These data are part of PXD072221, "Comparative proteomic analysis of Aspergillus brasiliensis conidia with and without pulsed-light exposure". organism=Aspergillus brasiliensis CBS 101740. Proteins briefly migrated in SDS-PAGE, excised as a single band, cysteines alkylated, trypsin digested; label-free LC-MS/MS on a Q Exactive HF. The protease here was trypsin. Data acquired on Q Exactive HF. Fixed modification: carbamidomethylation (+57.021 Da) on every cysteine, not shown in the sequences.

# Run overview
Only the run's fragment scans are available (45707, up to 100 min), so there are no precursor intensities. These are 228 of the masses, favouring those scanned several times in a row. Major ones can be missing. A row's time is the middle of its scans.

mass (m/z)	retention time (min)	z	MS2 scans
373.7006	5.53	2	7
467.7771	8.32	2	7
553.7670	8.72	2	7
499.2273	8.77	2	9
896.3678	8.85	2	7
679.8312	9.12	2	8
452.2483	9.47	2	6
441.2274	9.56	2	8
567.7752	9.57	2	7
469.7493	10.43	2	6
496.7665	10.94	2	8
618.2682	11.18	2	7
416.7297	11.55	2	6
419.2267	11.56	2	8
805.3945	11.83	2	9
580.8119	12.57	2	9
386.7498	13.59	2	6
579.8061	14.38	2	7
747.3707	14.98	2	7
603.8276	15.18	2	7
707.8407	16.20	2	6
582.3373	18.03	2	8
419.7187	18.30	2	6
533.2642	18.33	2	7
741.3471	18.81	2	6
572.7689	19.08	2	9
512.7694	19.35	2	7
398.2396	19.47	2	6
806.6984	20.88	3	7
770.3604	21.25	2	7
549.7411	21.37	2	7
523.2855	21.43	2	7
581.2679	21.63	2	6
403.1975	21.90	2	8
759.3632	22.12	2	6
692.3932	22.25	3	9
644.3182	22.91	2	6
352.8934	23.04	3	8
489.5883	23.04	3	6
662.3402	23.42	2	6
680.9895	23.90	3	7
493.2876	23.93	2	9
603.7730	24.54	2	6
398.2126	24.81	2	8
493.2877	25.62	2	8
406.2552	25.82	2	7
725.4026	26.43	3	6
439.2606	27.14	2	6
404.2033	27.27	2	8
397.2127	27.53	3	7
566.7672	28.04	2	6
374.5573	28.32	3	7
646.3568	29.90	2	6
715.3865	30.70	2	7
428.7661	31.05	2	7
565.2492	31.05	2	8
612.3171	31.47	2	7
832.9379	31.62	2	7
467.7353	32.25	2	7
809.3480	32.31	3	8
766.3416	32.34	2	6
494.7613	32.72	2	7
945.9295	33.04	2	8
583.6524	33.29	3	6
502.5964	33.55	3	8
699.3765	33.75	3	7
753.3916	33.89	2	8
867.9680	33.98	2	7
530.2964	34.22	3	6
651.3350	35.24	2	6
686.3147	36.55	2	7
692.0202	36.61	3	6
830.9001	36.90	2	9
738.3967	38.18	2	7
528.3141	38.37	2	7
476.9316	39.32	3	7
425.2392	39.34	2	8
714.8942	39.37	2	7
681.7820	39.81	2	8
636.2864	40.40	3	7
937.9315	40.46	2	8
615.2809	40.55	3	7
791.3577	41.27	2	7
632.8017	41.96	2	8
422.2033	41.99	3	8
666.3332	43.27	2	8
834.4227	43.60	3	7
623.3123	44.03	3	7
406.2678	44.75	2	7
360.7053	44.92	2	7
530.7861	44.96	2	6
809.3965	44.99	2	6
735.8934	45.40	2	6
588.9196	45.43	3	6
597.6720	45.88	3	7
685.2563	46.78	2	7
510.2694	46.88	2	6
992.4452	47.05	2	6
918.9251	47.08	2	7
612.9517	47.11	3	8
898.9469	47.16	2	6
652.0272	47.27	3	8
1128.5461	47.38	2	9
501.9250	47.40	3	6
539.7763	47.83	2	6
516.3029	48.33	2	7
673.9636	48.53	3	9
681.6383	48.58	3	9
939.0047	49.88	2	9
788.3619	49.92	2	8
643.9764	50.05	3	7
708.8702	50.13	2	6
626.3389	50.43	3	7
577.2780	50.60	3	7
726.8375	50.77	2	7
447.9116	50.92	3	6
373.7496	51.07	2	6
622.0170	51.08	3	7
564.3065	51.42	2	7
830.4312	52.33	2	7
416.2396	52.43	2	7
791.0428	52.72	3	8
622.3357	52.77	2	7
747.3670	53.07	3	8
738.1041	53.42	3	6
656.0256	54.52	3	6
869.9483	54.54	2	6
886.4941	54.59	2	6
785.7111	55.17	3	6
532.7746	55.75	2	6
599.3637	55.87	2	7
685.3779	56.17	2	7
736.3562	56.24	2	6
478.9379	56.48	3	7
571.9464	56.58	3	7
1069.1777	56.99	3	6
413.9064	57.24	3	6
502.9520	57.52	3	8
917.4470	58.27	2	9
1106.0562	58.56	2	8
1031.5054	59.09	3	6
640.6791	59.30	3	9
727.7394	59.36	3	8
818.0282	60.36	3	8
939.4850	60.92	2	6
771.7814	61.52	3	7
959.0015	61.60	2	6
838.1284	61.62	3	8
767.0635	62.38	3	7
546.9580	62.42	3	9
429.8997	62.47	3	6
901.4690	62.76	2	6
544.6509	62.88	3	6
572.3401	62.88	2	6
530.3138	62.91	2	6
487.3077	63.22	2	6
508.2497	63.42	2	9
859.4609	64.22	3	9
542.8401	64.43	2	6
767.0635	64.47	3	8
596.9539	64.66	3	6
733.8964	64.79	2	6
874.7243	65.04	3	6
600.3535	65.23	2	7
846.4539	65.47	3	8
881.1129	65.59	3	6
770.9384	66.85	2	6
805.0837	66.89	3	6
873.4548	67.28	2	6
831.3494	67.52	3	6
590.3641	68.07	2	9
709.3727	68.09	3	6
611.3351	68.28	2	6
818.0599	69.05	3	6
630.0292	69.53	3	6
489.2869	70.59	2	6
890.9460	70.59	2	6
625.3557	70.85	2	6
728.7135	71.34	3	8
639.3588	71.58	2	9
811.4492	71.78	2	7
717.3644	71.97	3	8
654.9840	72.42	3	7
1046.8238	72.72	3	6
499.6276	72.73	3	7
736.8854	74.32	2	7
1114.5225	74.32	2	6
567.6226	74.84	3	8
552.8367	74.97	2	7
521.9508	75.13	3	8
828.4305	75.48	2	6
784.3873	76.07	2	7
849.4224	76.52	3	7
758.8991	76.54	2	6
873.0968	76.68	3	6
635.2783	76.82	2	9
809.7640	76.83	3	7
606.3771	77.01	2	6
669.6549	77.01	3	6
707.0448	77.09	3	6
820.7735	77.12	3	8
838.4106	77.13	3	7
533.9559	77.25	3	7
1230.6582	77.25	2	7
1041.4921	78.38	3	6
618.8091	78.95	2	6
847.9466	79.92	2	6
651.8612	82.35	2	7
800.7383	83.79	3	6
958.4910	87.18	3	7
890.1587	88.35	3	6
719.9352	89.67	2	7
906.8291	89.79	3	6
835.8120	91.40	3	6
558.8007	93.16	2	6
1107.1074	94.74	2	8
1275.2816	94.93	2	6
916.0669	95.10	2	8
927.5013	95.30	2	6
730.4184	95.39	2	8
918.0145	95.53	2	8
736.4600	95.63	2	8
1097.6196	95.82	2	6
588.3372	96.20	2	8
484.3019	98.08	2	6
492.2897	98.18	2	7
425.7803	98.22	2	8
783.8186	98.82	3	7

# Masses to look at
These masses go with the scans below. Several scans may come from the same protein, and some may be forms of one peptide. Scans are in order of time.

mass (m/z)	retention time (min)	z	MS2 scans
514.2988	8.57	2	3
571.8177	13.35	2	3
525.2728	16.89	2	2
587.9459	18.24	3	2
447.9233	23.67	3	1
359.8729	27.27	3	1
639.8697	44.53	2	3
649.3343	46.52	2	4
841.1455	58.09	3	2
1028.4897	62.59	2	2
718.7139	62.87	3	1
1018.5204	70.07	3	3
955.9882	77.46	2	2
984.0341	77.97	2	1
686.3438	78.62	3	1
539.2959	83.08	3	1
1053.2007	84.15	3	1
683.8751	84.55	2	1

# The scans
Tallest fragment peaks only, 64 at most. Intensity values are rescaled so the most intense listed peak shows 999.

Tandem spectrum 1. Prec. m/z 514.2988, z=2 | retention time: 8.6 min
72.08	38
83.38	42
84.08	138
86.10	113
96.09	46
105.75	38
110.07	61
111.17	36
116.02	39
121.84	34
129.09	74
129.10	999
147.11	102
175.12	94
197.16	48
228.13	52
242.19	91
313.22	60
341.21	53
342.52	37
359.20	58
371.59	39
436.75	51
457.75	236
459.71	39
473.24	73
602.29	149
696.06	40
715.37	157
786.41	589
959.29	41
Proposed sequence: IKAIENPSR (confidence 0.99)
Source protein: Oxidoreductase molybdopterin-binding domain-containing protein (ASPBRDRAFT_173972, A0A1L9UNY7)
Marked peaks: 175.12 y1 +R, 359.20 y3 +PS, 473.24 y4 +N, 602.29 y5 +E, 715.37 y6 +I, 786.41 y7 +A, 457.75 y8 2+ +K, 242.19 b2 +IK, 313.22 b3 +A, 84.08 imm. K-NH3, 86.10 imm. L/I

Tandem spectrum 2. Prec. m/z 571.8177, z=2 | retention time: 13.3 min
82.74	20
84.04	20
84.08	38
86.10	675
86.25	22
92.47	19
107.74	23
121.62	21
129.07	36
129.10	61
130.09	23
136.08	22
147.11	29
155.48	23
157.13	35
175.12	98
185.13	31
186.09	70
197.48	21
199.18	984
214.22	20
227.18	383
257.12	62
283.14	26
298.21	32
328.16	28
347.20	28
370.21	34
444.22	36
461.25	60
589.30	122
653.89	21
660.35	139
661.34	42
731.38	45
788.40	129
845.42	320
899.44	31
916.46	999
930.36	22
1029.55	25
Proposed sequence: LIAGGAAQNTAR (confidence 0.99)
Source protein: Adenosine kinase (ASPBRDRAFT_46885, A0A1L9UAH6)
Marked peaks: 175.12 y1 +R, 347.20 y3 +TA, 461.25 y4 +N, 589.30 y5 +Q, 660.35 y6 +A, 731.38 y7 +A, 788.40 y8 +G, 845.42 y9 +G, 916.46 y10 +A, 1029.55 y11 +I, 227.18 b2 +LI, 298.21 b3 +A, 444.22 y4-NH3, 899.44 y10-NH3, 199.18 a2, 129.07 int AG, 157.13 int IA-CO, 185.13 int IA, 186.09 int AGG, 257.12 int AGGA, 328.16 int GAAQ, 84.04 imm. Q-NH3, 86.10 imm. L/I

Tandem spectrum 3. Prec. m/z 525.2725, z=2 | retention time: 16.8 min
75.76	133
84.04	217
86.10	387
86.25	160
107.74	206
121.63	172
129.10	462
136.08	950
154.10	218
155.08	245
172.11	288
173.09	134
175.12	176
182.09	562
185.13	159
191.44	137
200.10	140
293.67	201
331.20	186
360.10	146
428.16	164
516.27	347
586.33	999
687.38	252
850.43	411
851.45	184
Proposed sequence: QAYTPINRS (confidence 0.90)
Source protein: Adenosine kinase (ASPBRDRAFT_46885, A0A1L9UAH6)
Marked peaks: 586.33 y5, 293.67 y5 2+, 687.38 y6 +T, 850.43 y7 +Y, 200.10 b2 +QA, 182.09 b2-H2O, 172.11 a2, 516.27 parent-H2O 2+, 84.04 imm. Q-NH3, 86.10 imm. L/I, 136.08 imm. Y

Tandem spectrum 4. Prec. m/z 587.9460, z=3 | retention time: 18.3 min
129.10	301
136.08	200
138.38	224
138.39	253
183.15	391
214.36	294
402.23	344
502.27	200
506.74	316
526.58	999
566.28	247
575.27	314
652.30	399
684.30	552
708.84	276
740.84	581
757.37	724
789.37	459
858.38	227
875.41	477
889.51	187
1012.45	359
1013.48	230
Proposed sequence: (+42.01)-AAPLAM(+15.99)HHDGATETGPK (confidence 0.90)
Source protein: Spermatogenesis-associated protein 20-like TRX domain-containing protein (ASPBRDRAFT_194611, A0A1L9UPU2)
Marked peaks: 402.23 y4, 875.41 y9, 1012.45 y10 +H, 506.74 y10 2+, 575.27 y11 2+ +H, 684.30 y13 2+ +AM(+15.99), 740.84 y14 2+ +L, 789.37 y15 2+ +P, 526.58 y15 3+, 129.10 y1-H2O, 858.38 y9-NH3, 652.30 y13-CH4SO 2+, 708.84 y14-CH4SO 2+, 757.37 y15-CH4SO 2+, 566.28 int PLAM(+15.99)H

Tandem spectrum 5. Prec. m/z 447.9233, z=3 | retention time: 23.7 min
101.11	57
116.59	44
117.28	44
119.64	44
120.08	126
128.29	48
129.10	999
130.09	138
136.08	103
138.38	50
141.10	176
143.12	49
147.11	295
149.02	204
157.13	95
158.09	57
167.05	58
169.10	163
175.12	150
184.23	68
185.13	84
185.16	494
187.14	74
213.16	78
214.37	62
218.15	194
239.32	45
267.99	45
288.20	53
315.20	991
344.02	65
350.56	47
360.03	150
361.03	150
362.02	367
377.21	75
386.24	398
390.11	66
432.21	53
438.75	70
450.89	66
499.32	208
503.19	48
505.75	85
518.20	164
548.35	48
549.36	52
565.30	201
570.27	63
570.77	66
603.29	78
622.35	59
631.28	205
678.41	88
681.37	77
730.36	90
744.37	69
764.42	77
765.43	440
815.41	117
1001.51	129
Proposed sequence: VIKDCGGLIAPAK (confidence 0.99)
Source protein: Oxidoreductase molybdopterin-binding domain-containing protein (ASPBRDRAFT_173972, A0A1L9UNY7)
Marked peaks: 147.11 y1 +K, 218.15 y2 +A, 315.20 y3 +P, 386.24 y4 +A, 499.32 y5 +I, 1001.51 y10, 565.30 y11 2+ +K, 213.16 b2 +VI, 730.36 b7, 129.10 y1-H2O, 130.09 y1-NH3, 185.16 a2, 390.11 int DCGG, 101.11 imm. K

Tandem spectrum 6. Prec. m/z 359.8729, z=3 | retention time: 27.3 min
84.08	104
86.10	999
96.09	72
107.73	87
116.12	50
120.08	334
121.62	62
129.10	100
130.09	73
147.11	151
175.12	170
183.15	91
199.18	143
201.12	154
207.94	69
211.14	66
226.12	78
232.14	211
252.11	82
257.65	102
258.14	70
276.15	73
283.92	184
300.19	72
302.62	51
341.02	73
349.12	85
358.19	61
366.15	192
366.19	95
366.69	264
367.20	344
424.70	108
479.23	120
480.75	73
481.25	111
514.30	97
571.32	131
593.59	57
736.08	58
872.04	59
Proposed sequence: NHGGIPLIEK (confidence 0.99)
Source protein: Oxidoreductase molybdopterin-binding domain-containing protein (ASPBRDRAFT_173972, A0A1L9UNY7)
Marked peaks: 147.11 y1 +K, 276.15 y2 +E, 300.19 y5 2+ +PLI, 252.11 b2 +NH, 366.15 b4 +GG, 479.23 b5 +I, 129.10 y1-H2O, 130.09 y1-NH3, 258.14 y2-H2O, 349.12 b4-NH3, 84.08 imm. K-NH3, 86.10 imm. L/I

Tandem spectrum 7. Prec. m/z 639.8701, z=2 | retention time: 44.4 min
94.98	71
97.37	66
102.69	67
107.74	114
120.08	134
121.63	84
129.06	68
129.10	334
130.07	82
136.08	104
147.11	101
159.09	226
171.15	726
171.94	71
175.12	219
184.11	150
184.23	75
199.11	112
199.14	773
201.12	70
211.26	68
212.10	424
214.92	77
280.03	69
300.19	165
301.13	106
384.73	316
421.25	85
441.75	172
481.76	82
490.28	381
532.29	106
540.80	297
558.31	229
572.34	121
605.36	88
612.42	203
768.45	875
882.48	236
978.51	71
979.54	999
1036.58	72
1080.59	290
Proposed sequence: VVTPNPLHFVR (confidence 0.99)
Source protein: Oxidoreductase molybdopterin-binding domain-containing protein (ASPBRDRAFT_173972, A0A1L9UNY7)
Marked peaks: 175.12 y1 +R, 421.25 y3 +FV, 558.31 y4 +H, 768.45 y6 +PL, 384.73 y6 2+, 882.48 y7 +N, 441.75 y7 2+, 979.54 y8 +P, 490.28 y8 2+, 1080.59 y9 +T, 540.80 y9 2+, 199.14 b2 +VV, 300.19 b3 +T, 481.76 y8-NH3 2+, 532.29 y9-NH3 2+, 171.15 a2, 184.11 int PN-CO, 199.11 int TP, 201.12 int VT, 212.10 int PN, 120.08 imm. F

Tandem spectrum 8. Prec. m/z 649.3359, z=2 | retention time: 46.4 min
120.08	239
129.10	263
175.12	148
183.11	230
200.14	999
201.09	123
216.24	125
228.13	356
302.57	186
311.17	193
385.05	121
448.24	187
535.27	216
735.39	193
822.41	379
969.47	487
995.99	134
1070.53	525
Proposed sequence: NLTFSSISAETK (confidence 0.99)
Source protein: PCI domain-containing protein (ASPBRDRAFT_194194, A0A1L9UNM1)
Marked peaks: 448.24 y4, 535.27 y5 +S, 822.41 y8 +SSI, 969.47 y9 +F, 1070.53 y10 +T, 228.13 b2 +NL, 129.10 y1-H2O, 311.17 b3-H2O, 200.14 a2, 201.09 int AE, 120.08 imm. F

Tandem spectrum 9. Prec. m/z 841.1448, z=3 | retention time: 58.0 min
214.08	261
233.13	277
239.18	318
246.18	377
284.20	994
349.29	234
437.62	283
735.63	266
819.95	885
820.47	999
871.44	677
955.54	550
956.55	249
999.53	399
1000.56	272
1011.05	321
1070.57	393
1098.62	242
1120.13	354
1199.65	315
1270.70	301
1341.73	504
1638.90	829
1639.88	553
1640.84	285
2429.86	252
Proposed sequence: VAIVTQGTLPTVAATVKPNGEVEVK (confidence 0.90)
Source protein: Adenosine kinase (ASPBRDRAFT_46885, A0A1L9UAH6)
Marked peaks: 246.18 y2 +VK, 871.44 y8, 999.53 y9 +K, 1098.62 y10 +V, 1199.65 y11 +T, 1270.70 y12 +A, 1341.73 y13 +A, 1638.90 y16 +PTV, 819.95 y16 2+, 955.54 y19 2+ +GTL, 284.20 b3 +VAI, 1011.05 y20-NH3 2+

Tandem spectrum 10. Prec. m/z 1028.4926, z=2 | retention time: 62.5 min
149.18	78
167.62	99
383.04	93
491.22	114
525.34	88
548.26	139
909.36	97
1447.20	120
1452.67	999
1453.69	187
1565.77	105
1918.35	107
Proposed sequence: GAQYALPANSVCYIGCVGR (confidence 0.60)
Source protein: Adenosine kinase (ASPBRDRAFT_46885, A0A1L9UAH6), if the peptide is right
Marked peaks: 548.26 y5, 1452.67 y13, 491.22 b5, 1565.77 b15

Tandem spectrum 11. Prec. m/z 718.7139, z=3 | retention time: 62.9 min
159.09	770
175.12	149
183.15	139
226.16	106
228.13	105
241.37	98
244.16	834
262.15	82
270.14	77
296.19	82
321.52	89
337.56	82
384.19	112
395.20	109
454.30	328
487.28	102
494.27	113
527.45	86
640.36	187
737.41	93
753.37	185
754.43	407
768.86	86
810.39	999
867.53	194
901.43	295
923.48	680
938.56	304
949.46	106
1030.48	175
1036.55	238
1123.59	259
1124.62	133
Proposed sequence: VKANEVILAWEM(+15.99)NGEPLPK (confidence 0.90)
Source protein: Oxidoreductase molybdopterin-binding domain-containing protein (ASPBRDRAFT_173972, A0A1L9UNY7)
Marked peaks: 244.16 y2 +PK, 454.30 y4 +PL, 640.36 y6 +GE, 901.43 y8 +M(+15.99)N, 1030.48 y9 +E, 867.53 b8, 938.56 b9 +A, 226.16 y2-H2O, 159.09 imm. W

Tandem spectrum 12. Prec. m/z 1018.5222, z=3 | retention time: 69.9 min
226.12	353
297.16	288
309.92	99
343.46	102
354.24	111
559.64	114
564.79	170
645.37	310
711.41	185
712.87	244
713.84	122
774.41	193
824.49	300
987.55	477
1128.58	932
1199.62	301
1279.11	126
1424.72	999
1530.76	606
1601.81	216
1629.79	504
Proposed sequence: RIEQIALYGGQGDEVPQAPWAEGAIGTAR (confidence 0.90)
Source protein: Oxidoreductase molybdopterin-binding domain-containing protein (ASPBRDRAFT_173972, A0A1L9UNY7)
Marked peaks: 645.37 y7, 774.41 y8 +E, 1128.58 y11 +PWA, 564.79 y11 2+, 1199.62 y12 +A, 1424.72 y14 +PQ, 712.87 y14 2+, 711.41 b6, 824.49 b7 +L, 987.55 b8 +Y, 1530.76 b14, 226.12 int PQ, 297.16 int PQA

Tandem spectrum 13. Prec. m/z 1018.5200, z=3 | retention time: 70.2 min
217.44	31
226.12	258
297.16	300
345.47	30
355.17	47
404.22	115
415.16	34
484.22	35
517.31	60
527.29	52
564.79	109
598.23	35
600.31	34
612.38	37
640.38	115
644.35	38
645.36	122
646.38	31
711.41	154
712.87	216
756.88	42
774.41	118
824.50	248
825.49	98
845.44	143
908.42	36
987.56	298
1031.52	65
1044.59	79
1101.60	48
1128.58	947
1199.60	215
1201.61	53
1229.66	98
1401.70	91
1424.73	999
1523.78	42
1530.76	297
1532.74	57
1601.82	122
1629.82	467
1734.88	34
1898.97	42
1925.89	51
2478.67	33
Same precursor as scan 12 and at about the same time. Recurring here: that scan's b14, y7, y8, y11, y11 2+, y12, y14 and y14 2+.
Proposed sequence: RIEQIALYGGQGDEVPQAPWAEGAIGTAR (confidence 0.99)
Source protein: Oxidoreductase molybdopterin-binding domain-containing protein (ASPBRDRAFT_173972, A0A1L9UNY7)
Marked peaks: 404.22 y4, 517.31 y5 +I, 645.36 y7 +GA, 774.41 y8 +E, 845.44 y9 +A, 1031.52 y10 +W, 1128.58 y11 +P, 564.79 y11 2+, 1199.60 y12 +A, 600.31 y12 2+, 1424.73 y14 +PQ, 712.87 y14 2+, 1523.78 y15 +V, 527.29 b4, 640.38 b5 +I, 711.41 b6 +A, 824.50 b7 +L, 987.56 b8 +Y, 1044.59 b9 +G, 1101.60 b10 +G, 1229.66 b11 +Q, 1401.70 b13 +GD, 1530.76 b14 +E, 1629.82 b15 +V, 756.88 b14-H2O 2+, 612.38 a5, 1601.82 a15, 226.12 int PQ, 297.16 int PQA, 484.22 int PWAE

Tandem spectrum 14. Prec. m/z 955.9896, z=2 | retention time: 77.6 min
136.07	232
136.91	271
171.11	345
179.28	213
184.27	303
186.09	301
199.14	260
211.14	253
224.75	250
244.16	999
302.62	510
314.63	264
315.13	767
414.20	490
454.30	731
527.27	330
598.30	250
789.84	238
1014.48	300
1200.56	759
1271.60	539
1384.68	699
Proposed sequence: ANEVILAWEMNGEPLPK (confidence 0.99)
Source protein: Oxidoreductase molybdopterin-binding domain-containing protein (ASPBRDRAFT_173972, A0A1L9UNY7)
Marked peaks: 244.16 y2 +PK, 454.30 y4 +PL, 1014.48 y9, 1200.56 y10 +W, 1384.68 y12 +LA, 186.09 b2 +AN, 315.13 b3 +E, 414.20 b4 +V, 527.27 b5 +I, 1271.60 b11, 211.14 int PL

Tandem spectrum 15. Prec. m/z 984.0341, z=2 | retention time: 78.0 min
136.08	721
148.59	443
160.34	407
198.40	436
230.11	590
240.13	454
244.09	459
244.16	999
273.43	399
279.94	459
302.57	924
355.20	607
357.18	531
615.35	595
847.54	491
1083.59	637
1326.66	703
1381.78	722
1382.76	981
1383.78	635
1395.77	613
Proposed sequence: GAIDQVAQVAQINWVQPK isolated at M+2 (confidence 0.60)
Source protein: PCI domain-containing protein (ASPBRDRAFT_194194, A0A1L9UNM1), if the peptide is right
Marked peaks: 244.16 y2 +PK, 1083.59 y9, 1381.78 y12 +AQV, 357.18 b4, 355.20 y3-NH3

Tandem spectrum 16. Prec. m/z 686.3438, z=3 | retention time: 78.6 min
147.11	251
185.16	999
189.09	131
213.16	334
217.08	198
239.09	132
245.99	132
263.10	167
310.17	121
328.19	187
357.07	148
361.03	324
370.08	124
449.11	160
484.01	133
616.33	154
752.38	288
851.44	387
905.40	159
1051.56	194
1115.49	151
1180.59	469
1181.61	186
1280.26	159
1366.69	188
Proposed sequence: VLDTFDSVETVVHASFYK (confidence 0.99)
Source protein: PCI domain-containing protein (ASPBRDRAFT_194194, A0A1L9UNM1)
Marked peaks: 147.11 y1 +K, 310.17 y2 +Y, 752.38 y6, 851.44 y7 +V, 1051.56 y9 +TV, 1180.59 y10 +E, 1366.69 y12 +SV, 213.16 b2 +VL, 328.19 b3 +D, 185.16 a2, 189.09 int DT-CO, 217.08 int DT, 263.10 int FD

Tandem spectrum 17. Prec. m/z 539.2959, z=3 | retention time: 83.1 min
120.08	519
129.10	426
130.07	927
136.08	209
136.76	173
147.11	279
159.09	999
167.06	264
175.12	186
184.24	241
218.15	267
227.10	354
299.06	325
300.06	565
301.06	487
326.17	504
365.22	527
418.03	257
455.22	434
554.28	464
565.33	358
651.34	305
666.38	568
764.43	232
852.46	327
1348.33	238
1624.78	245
Proposed sequence: VPEVEPIWTSIFAK (confidence 0.99)
Source protein: Large ribosomal subunit protein P1 (ASPBRDRAFT_44955, A0A1L9UGJ4)
Marked peaks: 147.11 y1 +K, 218.15 y2 +A, 365.22 y3 +F, 565.33 y5 +SI, 666.38 y6 +T, 852.46 y7 +W, 326.17 b3 +VPE, 554.28 b5 +VE, 651.34 b6 +P, 129.10 y1-H2O, 227.10 int PE, 455.22 int PEVE, 120.08 imm. F, 159.09 imm. W

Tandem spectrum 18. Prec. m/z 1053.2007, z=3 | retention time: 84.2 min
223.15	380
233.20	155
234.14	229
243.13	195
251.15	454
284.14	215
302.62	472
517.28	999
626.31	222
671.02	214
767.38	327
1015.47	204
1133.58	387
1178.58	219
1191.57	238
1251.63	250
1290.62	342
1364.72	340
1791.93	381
Proposed sequence: HLELYGAETYIKDLEAMNYVVSVPWSK isolated at M+2 (confidence 0.60)
Source protein: Oxidoreductase molybdopterin-binding domain-containing protein (ASPBRDRAFT_173972, A0A1L9UNY7), if the peptide is right
Marked peaks: 234.14 y2 +SK, 517.28 y4 +PW, 251.15 b2 +HL, 1290.62 b11, 767.38 b13 2+ +KD, 223.15 a2, 243.13 int LE, 284.14 int PW

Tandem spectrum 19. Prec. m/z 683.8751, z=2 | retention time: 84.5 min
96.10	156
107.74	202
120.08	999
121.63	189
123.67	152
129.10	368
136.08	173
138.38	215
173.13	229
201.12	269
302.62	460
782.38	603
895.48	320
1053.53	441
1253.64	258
Proposed sequence: ISLSALTEMVFR (confidence 0.90)
Source protein: PCI domain-containing protein (ASPBRDRAFT_194194, A0A1L9UNM1)
Marked peaks: 782.38 y6, 895.48 y7 +L, 1053.53 y9 +SA, 1253.64 y11 +SL, 201.12 b2 +IS, 173.13 a2, 120.08 imm. F

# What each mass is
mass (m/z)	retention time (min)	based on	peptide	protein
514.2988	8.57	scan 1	IKAIENPSR	Oxidoreductase molybdopterin-binding domain-containing protein (A0A1L9UNY7)
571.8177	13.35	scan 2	LIAGGAAQNTAR	Adenosine kinase (A0A1L9UAH6)
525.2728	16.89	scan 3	QAYTPINRS	Adenosine kinase (A0A1L9UAH6)
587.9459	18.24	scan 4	(+42.01)-AAPLAM(+15.99)HHDGATETGPK	Spermatogenesis-associated protein 20-like TRX domain-containing protein (A0A1L9UPU2)
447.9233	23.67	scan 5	VIKDCGGLIAPAK	Oxidoreductase molybdopterin-binding domain-containing protein (A0A1L9UNY7)
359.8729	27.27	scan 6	NHGGIPLIEK	Oxidoreductase molybdopterin-binding domain-containing protein (A0A1L9UNY7)
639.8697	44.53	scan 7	VVTPNPLHFVR	Oxidoreductase molybdopterin-binding domain-containing protein (A0A1L9UNY7)
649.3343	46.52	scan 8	NLTFSSISAETK	PCI domain-containing protein (A0A1L9UNM1)
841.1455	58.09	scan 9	VAIVTQGTLPTVAATVKPNGEVEVK	Adenosine kinase (A0A1L9UAH6)
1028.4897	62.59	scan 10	GAQYALPANSVCYIGCVGR (uncertain)	Adenosine kinase (A0A1L9UAH6), if the peptide is right
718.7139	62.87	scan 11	VKANEVILAWEM(+15.99)NGEPLPK	Oxidoreductase molybdopterin-binding domain-containing protein (A0A1L9UNY7)
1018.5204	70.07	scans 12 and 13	RIEQIALYGGQGDEVPQAPWAEGAIGTAR	Oxidoreductase molybdopterin-binding domain-containing protein (A0A1L9UNY7)
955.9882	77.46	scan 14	ANEVILAWEMNGEPLPK	Oxidoreductase molybdopterin-binding domain-containing protein (A0A1L9UNY7)
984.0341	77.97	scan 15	GAIDQVAQVAQINWVQPK isolated at M+2 (uncertain)	PCI domain-containing protein (A0A1L9UNM1), if the peptide is right
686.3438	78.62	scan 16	VLDTFDSVETVVHASFYK	PCI domain-containing protein (A0A1L9UNM1)
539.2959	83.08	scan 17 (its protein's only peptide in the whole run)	VPEVEPIWTSIFAK	Large ribosomal subunit protein P1 (A0A1L9UGJ4) (rests on one peptide)
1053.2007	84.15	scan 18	HLELYGAETYIKDLEAMNYVVSVPWSK isolated at M+2 (uncertain)	Oxidoreductase molybdopterin-binding domain-containing protein (A0A1L9UNY7), if the peptide is right
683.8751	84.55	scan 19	ISLSALTEMVFR	PCI domain-containing protein (A0A1L9UNM1)

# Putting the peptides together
- Scans 1, 5, 6, 7, 11, 12, 13 and 14: 7 peptides of Oxidoreductase molybdopterin-binding domain-containing protein (ASPBRDRAFT_173972, A0A1L9UNY7). These scans cover residues 179-199, 243-271, 280-292, 320-338 and 363-371 of its 573 residues. Scan 18 may belong here too.
- Scans 2, 3 and 9: 3 peptides of Adenosine kinase (ASPBRDRAFT_46885, A0A1L9UAH6). These scans cover residues 60-71, 258-282 and 345-353 of its 353 residues. Scan 10 may belong here too.
- Scans 8, 16 and 19: 3 peptides of PCI domain-containing protein (ASPBRDRAFT_194194, A0A1L9UNM1). These scans cover residues 144-161, 276-287 and 294-305 of its 381 residues. Scan 15 may belong here too.